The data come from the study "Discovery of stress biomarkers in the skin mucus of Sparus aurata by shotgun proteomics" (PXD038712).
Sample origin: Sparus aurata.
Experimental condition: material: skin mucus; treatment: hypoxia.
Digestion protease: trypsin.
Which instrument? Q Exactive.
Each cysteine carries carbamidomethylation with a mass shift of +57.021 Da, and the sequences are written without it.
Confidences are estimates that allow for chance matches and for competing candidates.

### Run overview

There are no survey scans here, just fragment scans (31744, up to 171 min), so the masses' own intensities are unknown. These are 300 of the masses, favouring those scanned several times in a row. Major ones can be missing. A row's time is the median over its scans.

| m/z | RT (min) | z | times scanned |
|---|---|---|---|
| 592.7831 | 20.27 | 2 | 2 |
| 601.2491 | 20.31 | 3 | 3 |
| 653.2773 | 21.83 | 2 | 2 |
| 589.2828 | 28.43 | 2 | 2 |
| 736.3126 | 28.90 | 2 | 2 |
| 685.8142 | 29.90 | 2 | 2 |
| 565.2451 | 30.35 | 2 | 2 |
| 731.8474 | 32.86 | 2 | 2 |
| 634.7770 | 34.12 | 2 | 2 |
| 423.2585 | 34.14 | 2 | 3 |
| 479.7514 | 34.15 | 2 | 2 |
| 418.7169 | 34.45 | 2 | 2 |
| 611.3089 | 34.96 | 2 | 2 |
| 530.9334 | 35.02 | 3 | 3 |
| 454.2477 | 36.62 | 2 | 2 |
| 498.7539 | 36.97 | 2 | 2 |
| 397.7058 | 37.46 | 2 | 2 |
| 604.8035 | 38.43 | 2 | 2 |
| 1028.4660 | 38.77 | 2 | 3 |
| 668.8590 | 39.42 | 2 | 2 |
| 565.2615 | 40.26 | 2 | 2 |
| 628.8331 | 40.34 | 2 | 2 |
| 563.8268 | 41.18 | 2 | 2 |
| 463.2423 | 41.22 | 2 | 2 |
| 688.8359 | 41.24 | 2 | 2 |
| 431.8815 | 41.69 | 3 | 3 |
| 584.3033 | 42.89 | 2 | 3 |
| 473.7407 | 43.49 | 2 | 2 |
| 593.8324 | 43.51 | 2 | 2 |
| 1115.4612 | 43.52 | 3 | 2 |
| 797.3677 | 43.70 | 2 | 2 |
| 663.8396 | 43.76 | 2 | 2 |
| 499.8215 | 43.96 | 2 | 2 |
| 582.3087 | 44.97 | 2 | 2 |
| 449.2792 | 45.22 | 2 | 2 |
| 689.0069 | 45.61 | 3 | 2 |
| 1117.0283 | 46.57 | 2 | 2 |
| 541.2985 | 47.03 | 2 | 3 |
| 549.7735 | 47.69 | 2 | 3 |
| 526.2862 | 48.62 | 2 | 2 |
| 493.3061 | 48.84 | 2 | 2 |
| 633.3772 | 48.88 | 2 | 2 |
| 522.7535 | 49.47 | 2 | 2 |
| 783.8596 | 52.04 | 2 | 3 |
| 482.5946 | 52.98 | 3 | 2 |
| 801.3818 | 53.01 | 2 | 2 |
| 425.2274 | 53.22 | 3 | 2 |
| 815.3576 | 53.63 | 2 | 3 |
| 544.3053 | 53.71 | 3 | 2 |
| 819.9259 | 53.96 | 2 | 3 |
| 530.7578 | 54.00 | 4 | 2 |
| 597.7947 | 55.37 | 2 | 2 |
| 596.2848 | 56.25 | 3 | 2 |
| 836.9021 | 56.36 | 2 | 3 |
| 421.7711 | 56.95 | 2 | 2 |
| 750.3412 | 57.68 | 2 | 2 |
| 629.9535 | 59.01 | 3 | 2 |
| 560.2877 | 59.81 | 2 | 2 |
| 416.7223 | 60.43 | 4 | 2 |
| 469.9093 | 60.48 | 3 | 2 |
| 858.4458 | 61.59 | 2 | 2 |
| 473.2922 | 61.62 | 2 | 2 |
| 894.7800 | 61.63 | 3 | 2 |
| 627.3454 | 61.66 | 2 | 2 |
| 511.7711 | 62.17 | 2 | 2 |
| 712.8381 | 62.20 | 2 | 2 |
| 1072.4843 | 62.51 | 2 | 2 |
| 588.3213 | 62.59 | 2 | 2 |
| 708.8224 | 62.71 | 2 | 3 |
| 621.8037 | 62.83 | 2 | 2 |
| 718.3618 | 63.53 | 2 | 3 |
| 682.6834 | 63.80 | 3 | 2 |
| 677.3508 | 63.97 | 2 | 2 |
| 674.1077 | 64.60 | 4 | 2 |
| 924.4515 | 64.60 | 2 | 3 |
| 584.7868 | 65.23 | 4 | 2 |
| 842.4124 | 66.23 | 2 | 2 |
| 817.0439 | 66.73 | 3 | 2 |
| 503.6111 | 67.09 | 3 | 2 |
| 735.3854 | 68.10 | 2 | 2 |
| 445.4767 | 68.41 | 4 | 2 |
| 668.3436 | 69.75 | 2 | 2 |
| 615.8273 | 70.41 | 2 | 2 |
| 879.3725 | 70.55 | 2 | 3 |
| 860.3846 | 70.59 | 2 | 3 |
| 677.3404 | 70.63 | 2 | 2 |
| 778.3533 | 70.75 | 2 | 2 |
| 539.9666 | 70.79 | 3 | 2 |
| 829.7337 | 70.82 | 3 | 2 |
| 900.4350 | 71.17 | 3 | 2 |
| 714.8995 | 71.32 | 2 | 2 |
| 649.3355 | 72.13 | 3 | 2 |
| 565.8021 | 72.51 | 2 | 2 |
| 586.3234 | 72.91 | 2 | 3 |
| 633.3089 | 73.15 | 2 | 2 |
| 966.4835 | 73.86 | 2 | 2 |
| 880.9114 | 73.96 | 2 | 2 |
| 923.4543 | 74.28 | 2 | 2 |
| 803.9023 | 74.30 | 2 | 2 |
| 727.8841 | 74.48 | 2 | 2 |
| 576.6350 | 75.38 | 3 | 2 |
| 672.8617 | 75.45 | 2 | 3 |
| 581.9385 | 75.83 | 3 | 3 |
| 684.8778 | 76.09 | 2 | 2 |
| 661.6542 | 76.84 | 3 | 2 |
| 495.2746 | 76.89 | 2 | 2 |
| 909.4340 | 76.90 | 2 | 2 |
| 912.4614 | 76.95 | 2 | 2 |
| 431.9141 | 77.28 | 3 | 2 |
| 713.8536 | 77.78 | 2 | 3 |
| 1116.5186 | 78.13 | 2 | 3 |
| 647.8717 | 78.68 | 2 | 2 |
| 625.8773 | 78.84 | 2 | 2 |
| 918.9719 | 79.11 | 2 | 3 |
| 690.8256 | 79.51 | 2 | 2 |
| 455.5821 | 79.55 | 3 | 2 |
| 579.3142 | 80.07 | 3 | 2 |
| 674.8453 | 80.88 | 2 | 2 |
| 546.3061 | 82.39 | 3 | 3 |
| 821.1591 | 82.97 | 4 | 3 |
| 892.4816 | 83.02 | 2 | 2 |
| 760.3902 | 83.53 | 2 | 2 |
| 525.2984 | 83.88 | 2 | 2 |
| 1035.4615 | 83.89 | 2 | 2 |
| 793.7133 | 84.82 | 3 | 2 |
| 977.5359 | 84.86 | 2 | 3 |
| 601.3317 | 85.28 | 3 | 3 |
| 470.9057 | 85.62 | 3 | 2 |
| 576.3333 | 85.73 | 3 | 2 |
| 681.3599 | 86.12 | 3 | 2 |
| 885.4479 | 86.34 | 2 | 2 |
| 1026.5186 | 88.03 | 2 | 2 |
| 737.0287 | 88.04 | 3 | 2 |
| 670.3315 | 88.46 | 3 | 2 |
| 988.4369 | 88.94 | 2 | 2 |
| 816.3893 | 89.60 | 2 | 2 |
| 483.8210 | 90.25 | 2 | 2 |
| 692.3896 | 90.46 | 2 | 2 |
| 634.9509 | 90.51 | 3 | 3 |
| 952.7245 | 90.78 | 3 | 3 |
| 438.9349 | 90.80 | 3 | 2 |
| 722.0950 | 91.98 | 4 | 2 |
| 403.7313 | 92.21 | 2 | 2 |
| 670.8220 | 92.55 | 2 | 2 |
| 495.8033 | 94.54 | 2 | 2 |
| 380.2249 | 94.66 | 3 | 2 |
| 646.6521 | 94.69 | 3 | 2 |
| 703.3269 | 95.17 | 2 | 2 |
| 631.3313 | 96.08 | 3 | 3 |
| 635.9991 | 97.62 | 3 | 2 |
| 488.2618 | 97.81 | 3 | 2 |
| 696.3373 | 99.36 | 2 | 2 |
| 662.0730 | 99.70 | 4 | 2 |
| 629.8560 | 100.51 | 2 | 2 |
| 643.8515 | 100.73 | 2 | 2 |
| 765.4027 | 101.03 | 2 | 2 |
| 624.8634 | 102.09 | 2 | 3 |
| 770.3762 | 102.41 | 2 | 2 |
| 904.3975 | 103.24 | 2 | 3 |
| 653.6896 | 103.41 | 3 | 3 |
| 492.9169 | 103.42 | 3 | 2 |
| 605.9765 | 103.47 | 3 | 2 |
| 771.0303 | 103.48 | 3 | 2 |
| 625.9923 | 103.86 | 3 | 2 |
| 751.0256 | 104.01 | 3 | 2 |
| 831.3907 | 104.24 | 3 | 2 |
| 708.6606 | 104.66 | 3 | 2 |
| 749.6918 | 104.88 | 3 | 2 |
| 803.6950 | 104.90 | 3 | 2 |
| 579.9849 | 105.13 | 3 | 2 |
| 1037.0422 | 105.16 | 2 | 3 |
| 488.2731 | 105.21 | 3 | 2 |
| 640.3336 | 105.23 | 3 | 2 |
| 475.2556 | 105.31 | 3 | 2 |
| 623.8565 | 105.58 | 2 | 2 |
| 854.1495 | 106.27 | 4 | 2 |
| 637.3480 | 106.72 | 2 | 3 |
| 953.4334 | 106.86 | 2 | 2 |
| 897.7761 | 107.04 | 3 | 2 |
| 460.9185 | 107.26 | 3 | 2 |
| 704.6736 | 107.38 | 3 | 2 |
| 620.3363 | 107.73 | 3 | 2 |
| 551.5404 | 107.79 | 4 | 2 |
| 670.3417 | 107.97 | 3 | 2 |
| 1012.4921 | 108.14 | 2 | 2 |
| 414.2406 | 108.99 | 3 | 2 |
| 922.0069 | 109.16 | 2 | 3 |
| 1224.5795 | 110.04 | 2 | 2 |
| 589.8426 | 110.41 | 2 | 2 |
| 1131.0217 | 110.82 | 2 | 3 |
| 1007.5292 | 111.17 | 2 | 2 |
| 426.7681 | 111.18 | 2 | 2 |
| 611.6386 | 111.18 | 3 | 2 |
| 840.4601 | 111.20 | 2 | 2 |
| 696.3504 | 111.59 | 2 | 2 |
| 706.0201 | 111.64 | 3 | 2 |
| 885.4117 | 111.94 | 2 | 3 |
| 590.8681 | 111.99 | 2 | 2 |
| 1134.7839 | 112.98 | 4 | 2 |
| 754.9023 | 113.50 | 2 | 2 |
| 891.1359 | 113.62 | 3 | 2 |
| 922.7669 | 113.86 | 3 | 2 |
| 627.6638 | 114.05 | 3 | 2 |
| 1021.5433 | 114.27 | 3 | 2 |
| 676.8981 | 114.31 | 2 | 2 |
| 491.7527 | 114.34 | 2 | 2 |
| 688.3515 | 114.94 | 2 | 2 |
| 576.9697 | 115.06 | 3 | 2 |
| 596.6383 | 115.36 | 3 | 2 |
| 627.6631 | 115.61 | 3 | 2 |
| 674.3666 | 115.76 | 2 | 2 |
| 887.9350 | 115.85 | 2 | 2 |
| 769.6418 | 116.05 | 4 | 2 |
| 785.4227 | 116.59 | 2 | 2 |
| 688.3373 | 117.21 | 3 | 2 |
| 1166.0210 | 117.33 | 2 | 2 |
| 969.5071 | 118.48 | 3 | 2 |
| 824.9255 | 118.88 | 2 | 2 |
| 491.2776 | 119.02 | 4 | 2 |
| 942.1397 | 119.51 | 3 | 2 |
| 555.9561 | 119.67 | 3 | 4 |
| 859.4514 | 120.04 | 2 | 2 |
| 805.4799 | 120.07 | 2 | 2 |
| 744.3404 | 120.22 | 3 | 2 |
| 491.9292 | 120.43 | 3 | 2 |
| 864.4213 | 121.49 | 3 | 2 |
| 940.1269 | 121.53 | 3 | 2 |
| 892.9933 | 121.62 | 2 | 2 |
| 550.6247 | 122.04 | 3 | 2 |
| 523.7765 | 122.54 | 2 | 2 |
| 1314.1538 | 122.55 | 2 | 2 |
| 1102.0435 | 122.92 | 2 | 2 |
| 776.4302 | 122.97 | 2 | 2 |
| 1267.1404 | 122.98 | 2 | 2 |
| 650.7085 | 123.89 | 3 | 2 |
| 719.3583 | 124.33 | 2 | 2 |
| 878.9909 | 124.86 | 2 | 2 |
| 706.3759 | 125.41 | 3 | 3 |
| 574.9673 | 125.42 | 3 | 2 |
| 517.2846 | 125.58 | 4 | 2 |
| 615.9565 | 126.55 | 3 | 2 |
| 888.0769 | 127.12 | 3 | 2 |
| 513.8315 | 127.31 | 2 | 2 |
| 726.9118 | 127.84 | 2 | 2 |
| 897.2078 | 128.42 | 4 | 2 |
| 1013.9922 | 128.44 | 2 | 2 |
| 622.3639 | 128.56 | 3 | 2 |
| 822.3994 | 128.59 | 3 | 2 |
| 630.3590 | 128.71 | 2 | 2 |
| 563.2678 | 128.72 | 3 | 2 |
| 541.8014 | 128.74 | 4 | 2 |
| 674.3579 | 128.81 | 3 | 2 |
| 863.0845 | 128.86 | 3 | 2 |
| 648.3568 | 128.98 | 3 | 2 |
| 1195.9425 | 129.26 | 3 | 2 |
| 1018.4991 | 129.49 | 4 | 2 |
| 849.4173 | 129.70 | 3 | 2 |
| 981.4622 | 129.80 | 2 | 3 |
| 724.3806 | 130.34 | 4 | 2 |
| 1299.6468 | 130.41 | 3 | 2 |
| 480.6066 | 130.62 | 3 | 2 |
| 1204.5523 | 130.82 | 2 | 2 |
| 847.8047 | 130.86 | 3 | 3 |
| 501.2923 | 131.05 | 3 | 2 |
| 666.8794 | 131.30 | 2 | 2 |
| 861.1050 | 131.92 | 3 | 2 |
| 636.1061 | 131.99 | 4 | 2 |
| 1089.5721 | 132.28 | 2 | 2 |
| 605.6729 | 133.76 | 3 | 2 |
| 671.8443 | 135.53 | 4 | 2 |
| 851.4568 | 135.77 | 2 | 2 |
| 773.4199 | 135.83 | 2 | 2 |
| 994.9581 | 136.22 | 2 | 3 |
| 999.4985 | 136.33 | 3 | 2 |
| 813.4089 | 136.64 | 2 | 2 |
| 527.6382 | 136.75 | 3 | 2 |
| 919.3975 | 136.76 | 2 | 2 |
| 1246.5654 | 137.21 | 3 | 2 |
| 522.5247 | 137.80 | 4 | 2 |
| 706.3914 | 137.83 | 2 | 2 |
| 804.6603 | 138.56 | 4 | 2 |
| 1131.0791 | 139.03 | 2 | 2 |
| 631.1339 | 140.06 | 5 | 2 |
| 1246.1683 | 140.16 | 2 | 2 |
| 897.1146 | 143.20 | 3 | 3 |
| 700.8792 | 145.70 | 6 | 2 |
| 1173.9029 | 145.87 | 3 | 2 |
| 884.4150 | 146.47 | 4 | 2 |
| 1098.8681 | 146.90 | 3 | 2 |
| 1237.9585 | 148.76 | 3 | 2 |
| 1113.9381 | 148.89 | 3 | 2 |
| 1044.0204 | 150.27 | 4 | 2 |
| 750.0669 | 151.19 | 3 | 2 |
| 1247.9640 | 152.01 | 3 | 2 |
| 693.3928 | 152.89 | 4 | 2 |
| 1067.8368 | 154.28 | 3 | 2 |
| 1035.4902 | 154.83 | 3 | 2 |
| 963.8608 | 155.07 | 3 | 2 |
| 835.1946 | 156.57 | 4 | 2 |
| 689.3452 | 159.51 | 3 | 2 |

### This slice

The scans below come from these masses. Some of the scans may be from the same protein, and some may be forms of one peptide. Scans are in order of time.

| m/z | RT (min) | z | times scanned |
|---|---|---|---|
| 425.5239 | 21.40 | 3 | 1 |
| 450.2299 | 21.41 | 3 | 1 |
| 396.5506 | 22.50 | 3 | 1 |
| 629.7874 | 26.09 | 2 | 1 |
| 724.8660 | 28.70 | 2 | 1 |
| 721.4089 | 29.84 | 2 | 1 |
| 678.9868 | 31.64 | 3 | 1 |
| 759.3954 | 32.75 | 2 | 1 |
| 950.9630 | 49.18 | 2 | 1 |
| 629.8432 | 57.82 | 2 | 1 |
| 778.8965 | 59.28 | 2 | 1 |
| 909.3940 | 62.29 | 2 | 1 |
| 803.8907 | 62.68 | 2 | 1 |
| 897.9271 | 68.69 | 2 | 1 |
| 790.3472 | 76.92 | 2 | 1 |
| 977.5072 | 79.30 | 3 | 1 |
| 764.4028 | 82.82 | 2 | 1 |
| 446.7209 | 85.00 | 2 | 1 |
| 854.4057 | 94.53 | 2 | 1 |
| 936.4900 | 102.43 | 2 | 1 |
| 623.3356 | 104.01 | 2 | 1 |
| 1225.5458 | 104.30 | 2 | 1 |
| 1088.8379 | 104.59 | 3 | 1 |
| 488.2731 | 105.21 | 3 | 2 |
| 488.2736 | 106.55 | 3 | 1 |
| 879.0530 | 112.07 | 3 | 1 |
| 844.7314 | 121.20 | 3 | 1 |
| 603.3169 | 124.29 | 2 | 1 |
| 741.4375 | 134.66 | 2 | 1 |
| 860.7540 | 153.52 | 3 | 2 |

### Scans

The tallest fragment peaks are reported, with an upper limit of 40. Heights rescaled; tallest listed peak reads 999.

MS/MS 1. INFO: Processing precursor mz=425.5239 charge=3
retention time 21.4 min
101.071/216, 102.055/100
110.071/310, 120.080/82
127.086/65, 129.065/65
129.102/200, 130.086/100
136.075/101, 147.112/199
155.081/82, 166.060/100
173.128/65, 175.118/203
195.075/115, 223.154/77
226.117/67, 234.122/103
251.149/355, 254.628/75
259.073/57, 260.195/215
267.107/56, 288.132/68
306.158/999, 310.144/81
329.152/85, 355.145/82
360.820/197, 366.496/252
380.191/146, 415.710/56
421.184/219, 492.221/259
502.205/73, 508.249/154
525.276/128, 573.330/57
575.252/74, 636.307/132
Top candidate: LHEQQM[+15.9949]ADMR
Confidence: very high, 99%
From: Myosin-9 (MYH9, A0A671YFK1)
Marked peaks: 306.158 = y2, 251.149 = b2, 110.071 = imm(H), 492.221 = y4, 421.184 = y3, 101.071 = imm(Q), 175.118 = y1, 508.249 = b4, 380.191 = b3, 636.307 = b5, 102.055 = imm(E), 310.144 = b5-NH3²⁺, 223.154 = a2, 254.628 = b4²⁺, 267.107 = internal HE

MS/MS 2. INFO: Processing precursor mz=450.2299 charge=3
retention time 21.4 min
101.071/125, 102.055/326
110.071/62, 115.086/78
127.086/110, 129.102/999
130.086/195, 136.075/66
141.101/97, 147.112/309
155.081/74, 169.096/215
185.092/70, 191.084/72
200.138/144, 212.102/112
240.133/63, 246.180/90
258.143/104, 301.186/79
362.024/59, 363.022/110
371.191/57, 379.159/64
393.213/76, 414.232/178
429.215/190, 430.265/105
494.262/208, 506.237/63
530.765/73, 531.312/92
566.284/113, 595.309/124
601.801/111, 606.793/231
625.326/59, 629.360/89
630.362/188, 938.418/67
Top candidate: AKVDPNETTM[+15.9949]VK
Confidence: very high, 99%
From: SUMO-activating enzyme subunit 1 (SAE1, A0A671WGM5)
Marked peaks: 129.102 = y1-H2O, 102.055 = imm(E), 147.112 = y1, 494.262 = y4, 130.086 = y1-NH3, 414.232 = b4, 200.138 = b2, 595.309 = y5, 430.265 = y4-CH4SO, 141.101 = b3-H2O²⁺, 531.312 = y5-CH4SO, 246.180 = y2, 393.213 = y3, 625.326 = b6

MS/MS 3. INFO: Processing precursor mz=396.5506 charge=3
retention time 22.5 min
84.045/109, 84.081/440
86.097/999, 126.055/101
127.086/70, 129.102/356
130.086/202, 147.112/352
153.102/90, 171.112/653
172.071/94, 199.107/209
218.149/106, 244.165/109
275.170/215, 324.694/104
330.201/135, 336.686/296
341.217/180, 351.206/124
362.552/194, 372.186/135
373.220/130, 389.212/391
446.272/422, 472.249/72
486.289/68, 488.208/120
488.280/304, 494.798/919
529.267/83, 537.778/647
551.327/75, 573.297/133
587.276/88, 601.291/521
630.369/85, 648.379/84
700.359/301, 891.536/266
Top candidate: LSRDEVVNGAK
Confidence: very high, 99%
From: Myosin-9 (MYH9, A0A671YFK1)
Marked peaks: 86.097 = imm(L/I), 537.778 = y10²⁺, 601.291 = b5, 84.081 = imm(K-NH3), 389.212 = y4, 129.102 = y1-H2O, 147.112 = y1, 488.280 = y5, 700.359 = b6, 275.170 = y3, 130.086 = y1-NH3, 372.186 = y4-NH3, 573.297 = a5, 488.208 = internal SRDE, 84.045 = imm(E-H2O), 218.149 = y2, 172.071 = internal NG, 529.267 = y10-NH3²⁺, 472.249 = b4

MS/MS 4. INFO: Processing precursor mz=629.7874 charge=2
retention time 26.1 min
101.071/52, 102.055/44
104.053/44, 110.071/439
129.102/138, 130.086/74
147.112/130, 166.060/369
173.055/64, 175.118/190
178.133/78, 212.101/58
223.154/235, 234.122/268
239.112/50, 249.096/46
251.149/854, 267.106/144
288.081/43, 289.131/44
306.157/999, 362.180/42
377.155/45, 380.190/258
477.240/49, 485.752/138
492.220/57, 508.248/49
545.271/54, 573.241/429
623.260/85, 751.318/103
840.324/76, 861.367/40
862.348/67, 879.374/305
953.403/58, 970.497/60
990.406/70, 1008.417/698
Compared with scan 1, the neutral mass is about 15.99 Da lighter. Recurring here: scan 1's b2, b3, b4, y1, y2 and y4.
Top candidate: LHEQQMADMR
Confidence: very high, 99%
From: Myosin-9 (MYH9, A0A671YFK1)
Marked peaks: 306.157 = y2, 251.149 = b2, 1008.417 = y8, 110.071 = imm(H), 573.241 = y9²⁺, 879.374 = y7, 380.190 = b3, 223.154 = a2, 175.118 = y1, 267.106 = internal HE, 751.318 = y6, 623.260 = y5, 990.406 = y8-H2O, 862.348 = y7-NH3, 953.403 = b8, 492.220 = y4, 101.071 = imm(Q), 239.112 = internal HE-CO, 508.248 = b4, 249.096 = internal HE-H2O, 102.055 = imm(E), 104.053 = imm(M), 289.131 = y2-NH3, 362.180 = b3-H2O, 861.367 = y7-H2O

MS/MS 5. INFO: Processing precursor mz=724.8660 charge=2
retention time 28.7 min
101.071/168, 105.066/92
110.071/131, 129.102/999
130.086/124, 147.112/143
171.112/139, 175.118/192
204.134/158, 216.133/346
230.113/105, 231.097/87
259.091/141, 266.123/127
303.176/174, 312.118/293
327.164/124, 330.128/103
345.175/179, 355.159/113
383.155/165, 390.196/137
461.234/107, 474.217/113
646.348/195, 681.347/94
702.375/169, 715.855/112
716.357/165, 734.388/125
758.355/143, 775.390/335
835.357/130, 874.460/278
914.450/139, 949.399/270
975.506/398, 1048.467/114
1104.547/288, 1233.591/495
Top candidate: SKEETVETLEQR
Confidence: very high, 99%
From: Golgin B1 (golgb1, A0A671VXN4)
Marked peaks: 1233.591 = y10, 975.506 = y8, 216.133 = b2, 775.390 = y6, 1104.547 = y9, 874.460 = y7, 646.348 = y5, 175.118 = y1, 345.175 = b3, 303.176 = y2, 101.071 = imm(Q), 716.357 = precursor-H2O²⁺ iso1, 259.091 = internal EE, 327.164 = b3-H2O, 474.217 = b4, 715.855 = precursor-H2O²⁺, 681.347 = y11²⁺, 231.097 = internal ET

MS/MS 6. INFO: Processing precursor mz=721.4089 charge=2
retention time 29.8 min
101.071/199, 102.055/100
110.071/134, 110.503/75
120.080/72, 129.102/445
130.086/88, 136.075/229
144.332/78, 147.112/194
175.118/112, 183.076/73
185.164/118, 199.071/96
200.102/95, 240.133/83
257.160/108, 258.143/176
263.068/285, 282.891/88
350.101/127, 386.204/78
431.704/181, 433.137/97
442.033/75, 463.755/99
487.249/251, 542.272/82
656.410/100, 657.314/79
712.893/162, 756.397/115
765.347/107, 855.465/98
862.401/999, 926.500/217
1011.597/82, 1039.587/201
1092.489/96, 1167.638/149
Top candidate: RQLETQVALQQK
Confidence: very high, 99%
From: Nucleoprotein TPR (TPR, A0A671WMD6)
Marked peaks: 129.102 = y1-H2O, 926.500 = b8, 1039.587 = b9, 101.071 = imm(Q), 147.112 = y1, 258.143 = y2-NH3, 712.893 = precursor-NH3²⁺, 1167.638 = b10, 756.397 = b6, 257.160 = y2-H2O, 102.055 = imm(E), 463.755 = b8²⁺, 855.465 = b7, 130.086 = y1-NH3, 1011.597 = a9, 386.204 = y3-NH3

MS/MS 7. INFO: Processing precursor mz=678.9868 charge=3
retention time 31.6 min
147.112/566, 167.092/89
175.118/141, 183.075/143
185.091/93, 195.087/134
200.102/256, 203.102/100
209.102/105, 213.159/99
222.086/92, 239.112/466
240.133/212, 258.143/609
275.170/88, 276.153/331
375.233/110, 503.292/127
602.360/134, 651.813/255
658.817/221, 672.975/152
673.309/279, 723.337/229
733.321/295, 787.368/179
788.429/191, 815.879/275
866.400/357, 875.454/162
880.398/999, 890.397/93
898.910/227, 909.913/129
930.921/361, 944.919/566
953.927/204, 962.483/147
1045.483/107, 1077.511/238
Top candidate: AQFDRDLQARDEQGEEK
Confidence: very high, 99%
From: Myosin-9 (MYH9, A0A671YFK1)
Marked peaks: 880.398 = b15²⁺, 258.143 = y2-H2O, 944.919 = b16²⁺, 147.112 = y1, 276.153 = y2, 733.321 = b6, 673.309 = precursor-NH3³⁺, 815.879 = b14²⁺, 200.102 = b2, 651.813 = y11²⁺, 723.337 = b12²⁺, 658.817 = b11²⁺, 787.368 = b13²⁺, 672.975 = precursor-H2O³⁺, 183.075 = b2-NH3, 909.913 = y15-NH3²⁺, 203.102 = y3²⁺

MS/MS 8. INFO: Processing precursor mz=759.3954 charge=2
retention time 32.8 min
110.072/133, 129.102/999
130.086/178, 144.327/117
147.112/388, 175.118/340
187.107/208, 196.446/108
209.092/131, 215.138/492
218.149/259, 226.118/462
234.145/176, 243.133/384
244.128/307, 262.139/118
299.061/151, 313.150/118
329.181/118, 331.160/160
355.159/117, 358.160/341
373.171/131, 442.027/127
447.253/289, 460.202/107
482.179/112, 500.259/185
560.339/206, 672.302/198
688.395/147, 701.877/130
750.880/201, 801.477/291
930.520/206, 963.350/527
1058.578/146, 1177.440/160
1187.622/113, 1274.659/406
Top candidate: DKSEQELQLTQAK
Confidence: very high, 99%
From: Nucleoprotein TPR (TPR, A0A671WMD6)
Marked peaks: 129.102 = y1-H2O, 215.138 = internal LT, 226.118 = b2-H2O, 1274.659 = y11, 147.112 = y1, 243.133 = internal EL, 244.128 = b2, 801.477 = y7, 447.253 = y4, 218.149 = y2, 560.339 = y5, 930.520 = y8, 750.880 = precursor-NH3²⁺, 130.086 = y1-NH3, 331.160 = b3, 688.395 = y6, 1058.578 = y9, 701.877 = y12²⁺, 313.150 = b3-H2O, 329.181 = y3-NH3, 1187.622 = y10, 460.202 = b4

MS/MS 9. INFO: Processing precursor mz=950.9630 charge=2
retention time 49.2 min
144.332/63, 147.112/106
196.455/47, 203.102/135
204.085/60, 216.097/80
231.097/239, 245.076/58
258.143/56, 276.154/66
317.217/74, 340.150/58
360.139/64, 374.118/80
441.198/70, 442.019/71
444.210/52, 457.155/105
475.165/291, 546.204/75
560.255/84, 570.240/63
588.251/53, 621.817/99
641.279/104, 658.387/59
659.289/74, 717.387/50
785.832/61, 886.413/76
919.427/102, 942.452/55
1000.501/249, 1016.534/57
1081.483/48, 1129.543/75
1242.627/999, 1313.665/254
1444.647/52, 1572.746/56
Top candidate: TEEDIAPEEQTNQVAVK
Confidence: very high, 99%
From: SAM and SH3 domain containing 3 (SASH3, A0A671W359)
Marked peaks: 1242.627 = y11, 475.165 = b4, 1313.665 = y12, 231.097 = b2, 203.102 = a2, 147.112 = y1, 457.155 = b4-H2O, 641.279 = b6-H2O, 621.817 = y11²⁺, 560.255 = a5, 216.097 = internal TN, 374.118 = internal EED, 317.217 = y3, 659.289 = b6, 360.139 = b3, 570.240 = b5-H2O, 658.387 = y6, 245.076 = internal ED, 1016.534 = y9, 942.452 = precursor-NH3²⁺, 588.251 = b5

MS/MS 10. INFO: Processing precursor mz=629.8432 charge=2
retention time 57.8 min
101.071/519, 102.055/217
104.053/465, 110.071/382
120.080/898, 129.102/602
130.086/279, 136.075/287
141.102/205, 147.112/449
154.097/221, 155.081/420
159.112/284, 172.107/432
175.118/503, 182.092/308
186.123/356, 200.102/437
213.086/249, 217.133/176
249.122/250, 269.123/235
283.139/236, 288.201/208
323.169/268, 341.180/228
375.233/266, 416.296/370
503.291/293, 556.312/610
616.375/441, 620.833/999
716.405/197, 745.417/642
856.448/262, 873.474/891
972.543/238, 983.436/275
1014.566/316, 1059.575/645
Top candidate: QASVQELQSLR
Confidence: very high, 99%
From: Nucleoprotein TPR (TPR, A0A671WMD6)
Marked peaks: 620.833 = precursor-H2O²⁺, 873.474 = y7, 1059.575 = y9, 745.417 = y6, 101.071 = a1, 175.118 = y1, 616.375 = y5, 200.102 = b2, 172.107 = a2, 182.092 = b2-H2O, 503.291 = y4, 375.233 = y3, 856.448 = y7-NH3, 972.543 = y8, 269.123 = b3-H2O, 102.055 = imm(E), 288.201 = y2

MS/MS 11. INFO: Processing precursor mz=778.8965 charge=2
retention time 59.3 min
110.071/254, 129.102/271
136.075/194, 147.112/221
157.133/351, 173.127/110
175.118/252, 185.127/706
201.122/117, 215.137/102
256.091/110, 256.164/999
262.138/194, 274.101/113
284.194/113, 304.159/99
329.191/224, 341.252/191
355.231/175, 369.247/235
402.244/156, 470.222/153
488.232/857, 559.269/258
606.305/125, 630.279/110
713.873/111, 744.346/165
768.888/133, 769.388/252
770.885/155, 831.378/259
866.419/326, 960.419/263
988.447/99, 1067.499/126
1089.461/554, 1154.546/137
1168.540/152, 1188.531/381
Top candidate: ALALVEESGQAPEDK
Confidence: very high, 99%
From: Zmp:0000000624 (C7orf50, A0A671WJ01)
Marked peaks: 256.164 = b3, 488.232 = y4, 185.127 = b2, 1089.461 = y10, 1188.531 = y11, 157.133 = a2, 129.102 = y1-H2O, 960.419 = y9, 831.378 = y8, 559.269 = y5, 369.247 = b4, 147.112 = y1, 262.138 = y2, 341.252 = a4, 744.346 = y7, 470.222 = y4-H2O, 284.194 = internal ALV
Another precursor seems to contribute: EGSLTSNPYSGDLSK, 2+, precursor 777.87. Ions: 274.101 = b3, 606.305 = y6, 866.419 = y8, 1067.499 = y10, 1168.540 = y11

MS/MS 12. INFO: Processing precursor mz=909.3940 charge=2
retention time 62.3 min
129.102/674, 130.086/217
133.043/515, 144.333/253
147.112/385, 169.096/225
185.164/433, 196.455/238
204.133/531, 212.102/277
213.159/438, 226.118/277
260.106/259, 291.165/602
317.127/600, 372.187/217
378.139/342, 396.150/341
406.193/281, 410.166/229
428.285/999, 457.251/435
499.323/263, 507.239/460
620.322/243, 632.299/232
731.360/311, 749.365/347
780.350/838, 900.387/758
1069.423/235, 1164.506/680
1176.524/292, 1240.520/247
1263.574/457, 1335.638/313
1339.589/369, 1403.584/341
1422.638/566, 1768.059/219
Top candidate: EEHGDECLVELTDSGK
Confidence: very high, 99%
From: Myosin-9 (MYH9, A0A671YFK1)
Marked peaks: 780.350 = y14²⁺, 900.387 = precursor-H2O²⁺, 129.102 = y1-H2O, 291.165 = y3, 1422.638 = y13, 204.133 = y2, 133.043 = imm(C(cam)), 507.239 = y5, 213.159 = internal LV, 185.164 = internal LV-CO, 147.112 = y1, 749.365 = y7, 378.139 = b3-H2O, 396.150 = b3, 731.360 = y7-H2O, 406.193 = y4, 620.322 = y6, 1069.423 = b9, 130.086 = y1-NH3

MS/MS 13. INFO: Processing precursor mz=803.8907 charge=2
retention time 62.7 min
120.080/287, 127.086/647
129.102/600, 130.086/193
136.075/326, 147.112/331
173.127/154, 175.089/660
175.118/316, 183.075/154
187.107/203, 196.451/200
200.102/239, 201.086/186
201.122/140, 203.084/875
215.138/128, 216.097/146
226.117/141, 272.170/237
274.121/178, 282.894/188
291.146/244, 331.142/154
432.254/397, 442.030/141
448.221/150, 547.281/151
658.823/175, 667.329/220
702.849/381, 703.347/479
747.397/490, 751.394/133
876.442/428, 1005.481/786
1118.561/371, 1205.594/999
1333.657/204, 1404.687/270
Top candidate: AMAQSLEESLDREK
Confidence: very high, 99%
From: Nucleoprotein TPR (TPR, A0A671WMD6)
Marked peaks: 1205.594 = y10, 203.084 = b2, 1005.481 = y8, 175.089 = a2, 129.102 = y1-H2O, 747.397 = y6, 703.347 = y12²⁺ iso1, 876.442 = y7, 432.254 = y3, 702.849 = y12²⁺, 1118.561 = y9, 147.112 = y1, 1404.687 = y12, 200.102 = internal AQ, 667.329 = y11²⁺, 1333.657 = y11, 130.086 = y1-NH3, 274.121 = b3, 658.823 = y11-NH3²⁺, 331.142 = internal MAQ, 173.127 = internal SL-CO, 547.281 = y4, 216.097 = internal QS, 201.122 = internal SL

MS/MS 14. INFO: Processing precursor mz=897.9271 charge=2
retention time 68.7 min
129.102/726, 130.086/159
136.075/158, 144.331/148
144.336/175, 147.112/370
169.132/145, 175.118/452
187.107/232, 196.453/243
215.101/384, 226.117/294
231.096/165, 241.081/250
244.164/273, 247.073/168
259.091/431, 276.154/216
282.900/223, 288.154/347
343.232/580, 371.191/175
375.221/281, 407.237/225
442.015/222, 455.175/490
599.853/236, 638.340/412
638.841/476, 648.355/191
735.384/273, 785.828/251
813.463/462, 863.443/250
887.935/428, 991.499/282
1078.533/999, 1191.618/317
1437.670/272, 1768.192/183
Top candidate: EEVDMLSQQSSSVVEK
Confidence: very high, 99%
From: Golgin B1 (golgb1, A0A671VXN4)
Marked peaks: 1078.533 = y10, 129.102 = y1-H2O, 455.175 = b4-H2O, 259.091 = b2, 147.112 = y1, 1191.618 = y11, 991.499 = y9, 375.221 = y3, 735.384 = y7, 1437.670 = y13, 863.443 = y8, 241.081 = b2-H2O, 276.154 = y2, 648.355 = y6, 231.096 = a2, 130.086 = y1-NH3

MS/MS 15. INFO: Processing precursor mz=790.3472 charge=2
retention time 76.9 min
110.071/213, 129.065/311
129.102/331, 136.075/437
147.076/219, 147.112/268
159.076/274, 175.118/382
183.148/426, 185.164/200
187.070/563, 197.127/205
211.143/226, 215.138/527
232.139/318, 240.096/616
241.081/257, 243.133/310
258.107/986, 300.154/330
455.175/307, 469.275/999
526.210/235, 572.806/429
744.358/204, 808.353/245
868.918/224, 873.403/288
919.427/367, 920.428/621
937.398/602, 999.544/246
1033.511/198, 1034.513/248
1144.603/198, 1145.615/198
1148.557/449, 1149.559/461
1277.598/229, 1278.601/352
Top candidate: ELDDAVESADVM[+15.9949]NR
Confidence: high, 90%
From: Myosin-9 (MYH9, A0A671YFK1)
Marked peaks: 937.398 = y8, 215.138 = a2, 175.118 = y1, 243.133 = b2, 455.175 = b4-H2O, 873.403 = y8-CH4SO, 808.353 = y7, 526.210 = b5-H2O

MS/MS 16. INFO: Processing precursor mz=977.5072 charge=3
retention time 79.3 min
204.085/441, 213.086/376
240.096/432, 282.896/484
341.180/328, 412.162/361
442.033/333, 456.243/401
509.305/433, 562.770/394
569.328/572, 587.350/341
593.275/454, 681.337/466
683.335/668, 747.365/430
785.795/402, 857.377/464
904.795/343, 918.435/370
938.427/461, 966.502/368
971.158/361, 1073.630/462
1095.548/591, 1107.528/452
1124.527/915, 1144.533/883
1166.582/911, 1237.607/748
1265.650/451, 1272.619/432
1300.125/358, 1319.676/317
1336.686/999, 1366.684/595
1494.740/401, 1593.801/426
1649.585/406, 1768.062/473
Top candidate: LSSAQADHQSVLQQVAVAENHQQQALK via the M+2 peak
Confidence: high, 90%
From: Nucleoprotein TPR (TPR, A0A671WMD6)
Marked peaks: 1336.686 = y12, 1124.527 = b11, 1166.582 = y10, 1237.607 = b12, 683.335 = b13²⁺, 1095.548 = y9, 938.427 = b9, 1107.528 = b21²⁺, 1265.650 = y11, 747.365 = b14²⁺, 562.770 = b11²⁺, 966.502 = y8, 971.158 = precursor-NH3³⁺, 587.350 = y5, 341.180 = b4-H2O, 1319.676 = y12-NH3

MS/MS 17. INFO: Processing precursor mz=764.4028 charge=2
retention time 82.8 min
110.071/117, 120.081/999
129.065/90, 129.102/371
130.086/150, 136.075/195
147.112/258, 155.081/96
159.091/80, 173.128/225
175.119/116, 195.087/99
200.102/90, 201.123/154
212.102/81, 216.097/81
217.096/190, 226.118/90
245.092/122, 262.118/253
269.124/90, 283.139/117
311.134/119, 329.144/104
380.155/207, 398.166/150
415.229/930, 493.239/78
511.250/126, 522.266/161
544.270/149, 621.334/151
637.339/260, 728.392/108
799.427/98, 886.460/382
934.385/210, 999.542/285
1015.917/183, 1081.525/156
Top candidate: EAQSLISAAIEPGNK
Confidence: very high, 99%
From: Serine and arginine rich splicing factor 11 (SRSF11, A0A671VQ05)
Marked peaks: 415.229 = y4, 886.460 = y9, 129.102 = y1-H2O, 999.542 = y10, 147.112 = y1, 130.086 = y1-NH3, 398.166 = b4-H2O, 544.270 = y5, 511.250 = b5-H2O, 311.134 = b3-H2O, 728.392 = y7, 329.144 = b3, 799.427 = y8, 269.124 = internal PGN

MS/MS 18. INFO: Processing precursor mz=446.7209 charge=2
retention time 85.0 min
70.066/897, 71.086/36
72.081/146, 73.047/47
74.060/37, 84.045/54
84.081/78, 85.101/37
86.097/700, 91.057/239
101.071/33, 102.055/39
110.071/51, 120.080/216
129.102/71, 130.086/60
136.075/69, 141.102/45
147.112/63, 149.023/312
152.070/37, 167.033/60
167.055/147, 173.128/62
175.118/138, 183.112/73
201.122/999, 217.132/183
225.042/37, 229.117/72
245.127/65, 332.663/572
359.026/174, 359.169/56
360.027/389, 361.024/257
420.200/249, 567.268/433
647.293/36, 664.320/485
Top candidate: DLPFNMR
Confidence: high, 90%
From: Myosin-9 (MYH9, A0A671YFK1)
Marked peaks: 201.122 = a2, 70.066 = imm(P), 86.097 = imm(L/I), 332.663 = y5²⁺, 664.320 = y5, 567.268 = y4, 420.200 = y3, 120.080 = imm(F), 217.132 = internal PF-CO, 175.118 = y1, 229.117 = b2, 245.127 = internal PF, 359.169 = internal PFN, 647.293 = y5-NH3

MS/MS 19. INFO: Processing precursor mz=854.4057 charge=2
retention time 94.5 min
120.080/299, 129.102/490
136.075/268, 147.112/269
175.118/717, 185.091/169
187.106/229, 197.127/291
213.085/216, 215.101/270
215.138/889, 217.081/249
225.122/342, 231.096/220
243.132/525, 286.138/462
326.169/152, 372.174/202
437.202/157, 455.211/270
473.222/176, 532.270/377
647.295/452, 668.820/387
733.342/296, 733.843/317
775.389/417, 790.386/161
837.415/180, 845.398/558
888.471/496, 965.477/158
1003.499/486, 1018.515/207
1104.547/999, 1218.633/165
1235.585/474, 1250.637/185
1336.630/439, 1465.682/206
Top candidate: ELETMTDLKDELDR
Confidence: very high, 99%
From: Myosin-9 (MYH9, A0A671YFK1)
Marked peaks: 1104.547 = y9, 215.138 = a2, 175.118 = y1, 845.398 = precursor-H2O²⁺, 243.132 = b2, 888.471 = y7, 1003.499 = y8, 1235.585 = y10, 647.295 = y5, 1336.630 = y11, 775.389 = y6, 668.820 = y11²⁺, 532.270 = y4, 225.122 = b2-H2O, 733.843 = y12²⁺ iso1, 733.342 = y12²⁺, 455.211 = b4-H2O, 217.081 = internal TD, 231.096 = internal ET, 213.085 = internal ET-H2O, 1465.682 = y12, 372.174 = b3, 473.222 = b4

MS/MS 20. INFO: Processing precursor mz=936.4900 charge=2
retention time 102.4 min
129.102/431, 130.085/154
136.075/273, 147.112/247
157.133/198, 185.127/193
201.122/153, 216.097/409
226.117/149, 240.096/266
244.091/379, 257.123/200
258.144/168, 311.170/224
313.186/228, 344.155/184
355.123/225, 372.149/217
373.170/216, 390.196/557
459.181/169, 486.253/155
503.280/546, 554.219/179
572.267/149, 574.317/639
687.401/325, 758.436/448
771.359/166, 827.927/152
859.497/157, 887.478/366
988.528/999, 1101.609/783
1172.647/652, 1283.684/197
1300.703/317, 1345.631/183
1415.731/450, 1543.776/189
Top candidate: ISQQDQALTEALALNEK
Confidence: very high, 99%
From: Golgin B1 (golgb1, A0A671VXN4)
Marked peaks: 988.528 = y9, 1101.609 = y10, 1172.647 = y11, 574.317 = y5, 390.196 = y3, 503.280 = y4, 1415.731 = y13, 758.436 = y7, 129.102 = y1-H2O, 216.097 = internal SQ, 244.091 = internal QD, 887.478 = y8, 687.401 = y6, 1300.703 = y12, 147.112 = y1, 313.186 = internal QAL, 311.170 = b3-H2O, 372.149 = internal QQD, 373.170 = y3-NH3, 257.123 = internal QQ, 157.133 = internal AL-CO, 1283.684 = y12-NH3, 185.127 = internal AL, 1543.776 = y14, 344.155 = internal SQQ, 459.181 = internal SQQD, 258.144 = y2-H2O, 771.359 = b7, 486.253 = y4-NH3, 130.085 = y1-NH3, 201.122 = b2, 572.267 = b5

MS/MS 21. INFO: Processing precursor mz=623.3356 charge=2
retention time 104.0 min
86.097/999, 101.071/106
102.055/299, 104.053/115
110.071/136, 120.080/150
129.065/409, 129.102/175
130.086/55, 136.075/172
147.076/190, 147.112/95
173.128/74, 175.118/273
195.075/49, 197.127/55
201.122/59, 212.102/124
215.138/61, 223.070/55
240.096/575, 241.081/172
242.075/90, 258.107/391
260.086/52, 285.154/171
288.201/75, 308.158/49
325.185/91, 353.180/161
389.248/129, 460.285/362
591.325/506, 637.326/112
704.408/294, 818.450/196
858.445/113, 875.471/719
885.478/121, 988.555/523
Top candidate: EQLGNLMATLR
Confidence: very high, 99%
From: Myosin-9 (MYH9, A0A671YFK1)
Marked peaks: 86.097 = imm(L/I), 875.471 = y8, 240.096 = b2-H2O, 988.555 = y9, 591.325 = y5, 258.107 = b2, 460.285 = y4, 102.055 = a1, 704.408 = y6, 175.118 = y1, 818.450 = y7, 241.081 = b2-NH3, 285.154 = internal LGN, 353.180 = b3-H2O, 389.248 = y3, 104.053 = imm(M), 858.445 = y8-NH3, 637.326 = b6-H2O, 101.071 = imm(Q), 288.201 = y2, 215.138 = internal TL, 197.127 = internal TL-H2O

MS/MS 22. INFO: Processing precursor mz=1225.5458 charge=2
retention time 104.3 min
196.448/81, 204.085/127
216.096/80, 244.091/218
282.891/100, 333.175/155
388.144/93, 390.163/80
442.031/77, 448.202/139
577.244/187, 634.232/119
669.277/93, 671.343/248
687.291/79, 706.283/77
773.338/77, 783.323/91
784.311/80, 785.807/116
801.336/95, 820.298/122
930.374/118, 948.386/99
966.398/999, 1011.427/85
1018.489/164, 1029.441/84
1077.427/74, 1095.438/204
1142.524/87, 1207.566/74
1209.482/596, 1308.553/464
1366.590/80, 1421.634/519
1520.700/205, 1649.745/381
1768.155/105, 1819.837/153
Top candidate: NETGGGDGIEVLVNEPYEEDGEK
Confidence: low, 55%
Other contenders: DQTGGGEGVEVLVNEPYEEDGEK (low, 45%)
From: Phosphatidylinositol transfer protein beta isoform (LOC115582027, A0A671YA58), if the peptide is right
Marked peaks, taking the likeliest candidate: 966.398 = y8, 1209.482 = y10, 1421.634 = y12, 1308.553 = y11, 1649.745 = y14, 244.091 = b2, 1520.700 = y13, 1095.438 = y9, 577.244 = y5, 333.175 = y3, 1819.837 = y16, 448.202 = y4, 634.232 = internal PYEED, 930.374 = b10, 948.386 = y8-H2O, 801.336 = b9, 783.323 = b9-H2O, 1142.524 = b12, 1011.427 = b11-H2O, 1029.441 = b11, 784.311 = b9-NH3, 216.096 = a2, 390.163 = internal EPY, 706.283 = y6, 773.338 = a9, 1077.427 = y9-H2O

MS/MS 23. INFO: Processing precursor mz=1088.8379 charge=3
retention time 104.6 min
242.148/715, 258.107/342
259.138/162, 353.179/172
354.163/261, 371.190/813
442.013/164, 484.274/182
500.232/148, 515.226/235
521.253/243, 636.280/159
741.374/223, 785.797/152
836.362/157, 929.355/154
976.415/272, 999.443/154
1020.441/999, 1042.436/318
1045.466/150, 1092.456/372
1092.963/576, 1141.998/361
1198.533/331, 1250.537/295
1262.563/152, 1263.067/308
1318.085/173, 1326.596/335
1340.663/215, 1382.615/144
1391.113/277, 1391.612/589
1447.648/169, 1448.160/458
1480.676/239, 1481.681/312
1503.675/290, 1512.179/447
Top candidate: IQELEQQIVTMSERDDVTEPSAEDSSEAK
Confidence: very high, 99%
From: Golgin B1 (golgb1, A0A671VXN4)
Marked peaks: 1020.441 = y10, 371.190 = b3, 242.148 = b2, 1391.612 = y25²⁺ iso1, 1092.963 = y20²⁺ iso1, 1448.160 = y26²⁺ iso1, 1512.179 = y27²⁺, 1092.456 = y20²⁺, 1141.998 = y21²⁺, 258.107 = internal QE, 1326.596 = y24²⁺, 1198.533 = y22²⁺, 1263.067 = y23²⁺ iso1, 1250.537 = y12, 1503.675 = y27-NH3²⁺, 1391.113 = y25²⁺, 976.415 = y18²⁺, 354.163 = b3-NH3, 521.253 = y5, 741.374 = b6, 484.274 = b4, 1318.085 = y24-NH3²⁺, 353.179 = b3-H2O, 1447.648 = y26²⁺, 636.280 = y6, 836.362 = y8, 1262.563 = y23²⁺, 500.232 = internal QELE

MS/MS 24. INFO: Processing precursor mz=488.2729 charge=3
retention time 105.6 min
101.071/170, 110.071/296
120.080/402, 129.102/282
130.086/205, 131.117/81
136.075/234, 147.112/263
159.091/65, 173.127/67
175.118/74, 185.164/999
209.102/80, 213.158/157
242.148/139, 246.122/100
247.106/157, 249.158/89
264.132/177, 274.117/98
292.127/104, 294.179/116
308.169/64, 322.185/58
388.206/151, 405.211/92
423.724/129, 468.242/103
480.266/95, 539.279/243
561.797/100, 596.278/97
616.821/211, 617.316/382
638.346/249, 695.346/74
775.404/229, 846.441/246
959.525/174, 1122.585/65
Top candidate: VIQYLAHVASSFK
Confidence: very high, 99%
From: Myosin-9 (MYH9, A0A671YFK1)
Marked peaks: 185.164 = a2, 120.080 = imm(F), 617.316 = y11-NH3²⁺, 110.071 = imm(H), 129.102 = y1-H2O, 147.112 = y1, 638.346 = y6, 846.441 = y8, 539.279 = y5, 136.075 = imm(Y), 775.404 = y7, 616.821 = y11-H2O²⁺, 130.086 = y1-NH3, 264.132 = internal QY-CO, 959.525 = y9, 101.071 = imm(Q), 213.158 = b2, 388.206 = y7²⁺, 242.148 = internal IQ, 423.724 = y8²⁺, 294.179 = y2, 292.127 = internal QY, 468.242 = y4, 561.797 = y10²⁺, 480.266 = y9²⁺, 405.211 = internal IQY, 209.102 = internal AH, 1122.585 = y10, 308.169 = internal AHV, 322.185 = internal LAH

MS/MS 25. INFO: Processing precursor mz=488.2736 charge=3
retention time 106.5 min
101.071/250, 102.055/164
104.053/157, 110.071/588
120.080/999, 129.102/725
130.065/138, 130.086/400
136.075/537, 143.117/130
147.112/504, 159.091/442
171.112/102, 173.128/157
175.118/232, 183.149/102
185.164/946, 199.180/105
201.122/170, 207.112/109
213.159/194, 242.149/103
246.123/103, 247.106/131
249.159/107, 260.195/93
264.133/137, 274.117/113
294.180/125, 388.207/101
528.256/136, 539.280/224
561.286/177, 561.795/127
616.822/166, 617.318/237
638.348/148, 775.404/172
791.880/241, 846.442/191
The same precursor as scan 24. Shared peaks include that scan's y1, y2, y5, y6, y7, y7²⁺, y8 and y10²⁺.
Top candidate: VIQYLAHVASSFK
Confidence: very high, 99%
From: Myosin-9 (MYH9, A0A671YFK1)
Marked peaks: 120.080 = imm(F), 185.164 = a2, 129.102 = y1-H2O, 110.071 = imm(H), 136.075 = imm(Y), 147.112 = y1, 130.086 = y1-NH3, 101.071 = imm(Q), 617.318 = y11-NH3²⁺, 539.280 = y5, 213.159 = b2, 846.442 = y8, 775.404 = y7, 616.822 = y11-H2O²⁺, 638.348 = y6, 143.117 = internal VA-CO, 561.795 = y10²⁺, 294.180 = y2, 242.149 = internal IQ, 171.112 = internal VA, 388.207 = y7²⁺

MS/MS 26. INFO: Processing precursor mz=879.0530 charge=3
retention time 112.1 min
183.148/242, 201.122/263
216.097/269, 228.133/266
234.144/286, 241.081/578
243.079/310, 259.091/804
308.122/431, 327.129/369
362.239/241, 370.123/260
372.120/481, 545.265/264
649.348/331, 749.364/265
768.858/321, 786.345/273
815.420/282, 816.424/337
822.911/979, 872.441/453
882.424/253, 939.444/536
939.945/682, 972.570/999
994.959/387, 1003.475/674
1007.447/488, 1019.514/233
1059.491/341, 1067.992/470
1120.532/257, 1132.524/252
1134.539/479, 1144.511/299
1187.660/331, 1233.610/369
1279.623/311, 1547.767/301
Top candidate: [-17.0265]-QMEEEQNNLREMLEEEEESKK
Confidence: very high, 99%
From: Myosin-9 (MYH9, A0A671YFK1)
Marked peaks: 939.945 = y15²⁺ iso1, 1003.475 = y16²⁺, 939.444 = y15²⁺, 1007.447 = y8, 372.120 = b3, 1067.992 = y17²⁺, 994.959 = y16-NH3²⁺, 1059.491 = y17-NH3²⁺, 768.858 = y12²⁺, 243.079 = b2, 749.364 = y6, 1120.532 = y9, 882.424 = y14²⁺, 1132.524 = y18²⁺, 362.239 = y3
Another precursor seems to contribute: LPGGDMTNPLLNTSLSK, 2+, precursor 879.46. Ions: 234.144 = y2, 649.348 = y6, 786.345 = b8, 972.570 = y9, 1187.660 = y11, 1547.767 = y15

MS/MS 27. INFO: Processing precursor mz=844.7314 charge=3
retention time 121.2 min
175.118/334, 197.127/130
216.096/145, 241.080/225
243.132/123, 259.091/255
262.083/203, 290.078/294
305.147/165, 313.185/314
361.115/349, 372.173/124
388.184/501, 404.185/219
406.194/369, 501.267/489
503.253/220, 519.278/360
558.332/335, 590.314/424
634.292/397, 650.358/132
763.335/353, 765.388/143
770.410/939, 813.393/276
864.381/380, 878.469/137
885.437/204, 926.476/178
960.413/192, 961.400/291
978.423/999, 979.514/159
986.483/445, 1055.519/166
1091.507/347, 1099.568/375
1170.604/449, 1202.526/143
Top candidate: IAQLEEELEEEQINTEMVNDR
Confidence: very high, 99%
From: Myosin-9 (MYH9, A0A671YFK1)
Marked peaks: 978.423 = y8, 634.292 = y5, 864.381 = y7, 763.335 = y6, 1091.507 = y9, 175.118 = y1, 313.185 = b3, 961.400 = y8-NH3, 813.393 = b7, 503.253 = y4, 404.185 = y3, 960.413 = y8-H2O, 926.476 = b8, 1055.519 = b9, 372.173 = internal LEE

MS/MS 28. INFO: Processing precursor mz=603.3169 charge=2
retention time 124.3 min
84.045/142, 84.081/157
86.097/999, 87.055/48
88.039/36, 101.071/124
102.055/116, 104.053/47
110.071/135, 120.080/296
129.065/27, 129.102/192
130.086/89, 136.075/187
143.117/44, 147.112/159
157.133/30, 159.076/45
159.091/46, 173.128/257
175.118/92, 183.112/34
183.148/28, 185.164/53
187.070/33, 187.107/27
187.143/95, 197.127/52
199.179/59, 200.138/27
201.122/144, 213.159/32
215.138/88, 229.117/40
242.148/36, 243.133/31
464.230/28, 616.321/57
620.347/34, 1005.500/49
Top candidate: TVEGIIEWMK
Confidence: high, 90%
From: Protein disulfide-isomerase (LOC115582785, A0A671XCS0)
Marked peaks: 86.097 = imm(L/I), 173.128 = a2, 129.102 = y1-H2O, 147.112 = y1, 84.081 = imm(K-NH3), 201.122 = b2, 84.045 = imm(E-H2O), 102.055 = imm(E), 130.086 = y1-NH3, 215.138 = internal IE-CO, 1005.500 = y8, 104.053 = imm(M), 159.091 = imm(W), 159.076 = internal EG-CO, 229.117 = internal VE, 183.112 = b2-H2O, 187.070 = internal EG, 243.133 = internal IE, 464.230 = y3

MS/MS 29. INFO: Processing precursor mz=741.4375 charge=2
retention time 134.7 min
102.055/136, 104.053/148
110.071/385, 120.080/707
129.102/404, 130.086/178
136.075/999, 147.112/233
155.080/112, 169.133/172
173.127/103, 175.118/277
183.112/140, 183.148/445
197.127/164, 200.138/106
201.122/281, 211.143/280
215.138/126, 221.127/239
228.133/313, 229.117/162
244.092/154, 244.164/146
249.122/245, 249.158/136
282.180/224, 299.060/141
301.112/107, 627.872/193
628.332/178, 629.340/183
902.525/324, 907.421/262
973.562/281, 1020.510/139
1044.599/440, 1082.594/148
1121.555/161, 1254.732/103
Top candidate: LNPLAAGLNLSASLK
Confidence: high, 90%
From: Serine and arginine rich splicing factor 11 (SRSF11, A0A671VQ05)
Marked peaks: 1044.599 = y11, 129.102 = y1-H2O, 902.525 = y9, 228.133 = b2, 973.562 = y10, 147.112 = y1, 282.180 = internal PLA, 627.872 = y13²⁺, 130.086 = y1-NH3, 200.138 = a2, 1254.732 = y13

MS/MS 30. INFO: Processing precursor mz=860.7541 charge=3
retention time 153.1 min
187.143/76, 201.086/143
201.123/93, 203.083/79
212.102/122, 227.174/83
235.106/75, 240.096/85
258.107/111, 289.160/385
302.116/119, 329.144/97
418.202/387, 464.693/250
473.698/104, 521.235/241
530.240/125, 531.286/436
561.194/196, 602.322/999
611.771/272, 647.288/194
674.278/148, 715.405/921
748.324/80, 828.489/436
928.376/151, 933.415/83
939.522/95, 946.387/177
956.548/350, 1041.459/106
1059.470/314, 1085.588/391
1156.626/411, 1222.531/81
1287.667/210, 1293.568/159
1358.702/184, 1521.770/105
Top candidate: PNM[+15.9949]SDLGQSLYAMAEQLIALENR
Confidence: high, 90%
From: Complement C1q-like protein 4 (LOC115589657, A0A671VUY3)
Marked peaks: 602.322 = y5, 715.405 = y6, 531.286 = y4, 828.489 = y7, 1156.626 = y10, 1085.588 = y9, 418.202 = y3, 289.160 = y2, 956.548 = y8, 1059.470 = b10, 1287.667 = y11, 561.194 = b5, 1358.702 = y12, 946.387 = b9, 1293.568 = b12, 928.376 = b9-H2O, 674.278 = b6, 201.086 = internal AE, 212.102 = b2, 258.107 = internal EQ, 1041.459 = b10-H2O, 1521.770 = y13, 329.144 = internal AEQ, 939.522 = y8-NH3, 201.123 = internal SL, 240.096 = internal EQ-H2O, 227.174 = internal LI, 1222.531 = b11, 203.083 = internal AM, 235.106 = internal YA

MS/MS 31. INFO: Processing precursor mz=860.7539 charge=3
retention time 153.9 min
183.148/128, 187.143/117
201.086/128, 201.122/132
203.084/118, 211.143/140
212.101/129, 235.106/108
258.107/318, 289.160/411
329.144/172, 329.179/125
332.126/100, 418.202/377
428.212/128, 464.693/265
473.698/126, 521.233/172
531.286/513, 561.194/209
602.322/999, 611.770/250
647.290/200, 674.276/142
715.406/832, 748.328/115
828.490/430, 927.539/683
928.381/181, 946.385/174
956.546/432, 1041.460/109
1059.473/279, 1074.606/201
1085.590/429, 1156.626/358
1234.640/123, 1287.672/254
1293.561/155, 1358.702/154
The same precursor as scan 30. Shared peaks include that scan's y5, y6, y7, y8, y9, y10, y11 and y12.
Top candidate: PNM[+15.9949]SDLGQSLYAMAEQLIALENR
Confidence: high, 90%
From: Complement C1q-like protein 4 (LOC115589657, A0A671VUY3)
Marked peaks: 602.322 = y5, 715.406 = y6, 531.286 = y4, 956.546 = y8, 828.490 = y7, 1085.590 = y9, 289.160 = y2, 418.202 = y3, 1156.626 = y10, 258.107 = internal EQ, 1059.473 = b10, 1287.672 = y11, 561.194 = b5, 928.381 = b9-H2O, 946.385 = b9, 329.144 = internal AEQ, 1293.561 = b12, 1358.702 = y12, 674.276 = b6, 201.122 = internal SL, 212.101 = b2, 201.086 = internal AE, 428.212 = internal ALEN, 329.179 = internal QSL, 203.084 = internal AM, 1041.460 = b10-H2O, 235.106 = internal YA, 332.126 = internal MAE

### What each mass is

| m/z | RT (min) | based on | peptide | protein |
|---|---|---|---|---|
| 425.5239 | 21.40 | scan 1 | LHEQQM[+15.9949]ADMR | MYH9 |
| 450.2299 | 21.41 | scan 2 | AKVDPNETTM[+15.9949]VK | SAE1 |
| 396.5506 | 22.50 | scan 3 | LSRDEVVNGAK | MYH9 |
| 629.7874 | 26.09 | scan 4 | LHEQQMADMR | MYH9 |
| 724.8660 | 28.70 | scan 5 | SKEETVETLEQR | golgb1 |
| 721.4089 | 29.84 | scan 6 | RQLETQVALQQK | TPR |
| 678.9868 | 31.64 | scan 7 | AQFDRDLQARDEQGEEK | MYH9 |
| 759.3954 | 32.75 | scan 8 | DKSEQELQLTQAK | TPR |
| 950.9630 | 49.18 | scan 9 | TEEDIAPEEQTNQVAVK | SASH3 |
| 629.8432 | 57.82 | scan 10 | QASVQELQSLR | TPR |
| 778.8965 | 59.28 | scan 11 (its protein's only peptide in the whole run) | ALALVEESGQAPEDK | C7orf50 (rests on one peptide) |
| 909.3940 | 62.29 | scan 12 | EEHGDECLVELTDSGK | MYH9 |
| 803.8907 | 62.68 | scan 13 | AMAQSLEESLDREK | TPR |
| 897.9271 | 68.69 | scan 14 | EEVDMLSQQSSSVVEK | golgb1 |
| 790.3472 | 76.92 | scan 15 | ELDDAVESADVM[+15.9949]NR | MYH9 |
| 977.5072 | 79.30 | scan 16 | LSSAQADHQSVLQQVAVAENHQQQALK via the M+2 peak | TPR |
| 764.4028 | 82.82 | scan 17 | EAQSLISAAIEPGNK | SRSF11 |
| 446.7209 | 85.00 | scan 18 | DLPFNMR | MYH9 |
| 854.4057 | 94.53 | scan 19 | ELETMTDLKDELDR | MYH9 |
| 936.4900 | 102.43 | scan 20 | ISQQDQALTEALALNEK | golgb1 |
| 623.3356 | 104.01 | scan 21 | EQLGNLMATLR | MYH9 |
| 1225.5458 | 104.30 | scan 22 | NETGGGDGIEVLVNEPYEEDGEK (uncertain) | Phosphatidylinositol transfer protein beta isoform (A0A671YA58), if the peptide is right |
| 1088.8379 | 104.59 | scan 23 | IQELEQQIVTMSERDDVTEPSAEDSSEAK | golgb1 |
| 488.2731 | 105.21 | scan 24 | VIQYLAHVASSFK | MYH9 |
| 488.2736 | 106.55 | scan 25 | VIQYLAHVASSFK | MYH9 |
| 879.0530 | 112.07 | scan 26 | [-17.0265]-QMEEEQNNLREMLEEEEESKK | MYH9 |
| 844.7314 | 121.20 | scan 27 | IAQLEEELEEEQINTEMVNDR | MYH9 |
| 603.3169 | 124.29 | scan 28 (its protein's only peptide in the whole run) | TVEGIIEWMK | Protein disulfide-isomerase (A0A671XCS0) (rests on one peptide) |
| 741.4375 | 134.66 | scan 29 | LNPLAAGLNLSASLK | SRSF11 |
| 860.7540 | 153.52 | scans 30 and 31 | PNM[+15.9949]SDLGQSLYAMAEQLIALENR | Complement C1q-like protein 4 (A0A671VUY3) |

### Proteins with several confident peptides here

- Scans 1, 3, 4, 7, 12, 15, 18, 19, 21, 24, 25, 26 and 27: 11 peptides of Myosin-9 (MYH9, A0A671YFK1). These scans cover residues 46-61, 185-197, 656-666, 1186-1195, 1337-1357, 1488-1501, 1571-1587, 1663-1673, 1735-1755, 1903-1916 and 1928-1934 of its 1960 residues.
- Scans 5, 14, 20 and 23: 4 peptides of Golgin B1 (golgb1, A0A671VXN4). These scans cover residues 538-566, 838-853 and 1100-1128 of its 2993 residues.
- Scans 6, 8, 10, 13 and 16: 5 peptides of Nucleoprotein TPR (TPR, A0A671WMD6). These scans cover residues 851-862, 932-945, 999-1025, 1244-1256 and 1431-1441 of its 2277 residues.
- Scans 17 and 29: 2 peptides of Serine and arginine rich splicing factor 11 (SRSF11, A0A671VQ05). These scans cover residues 165-179 and 196-210 of its 451 residues.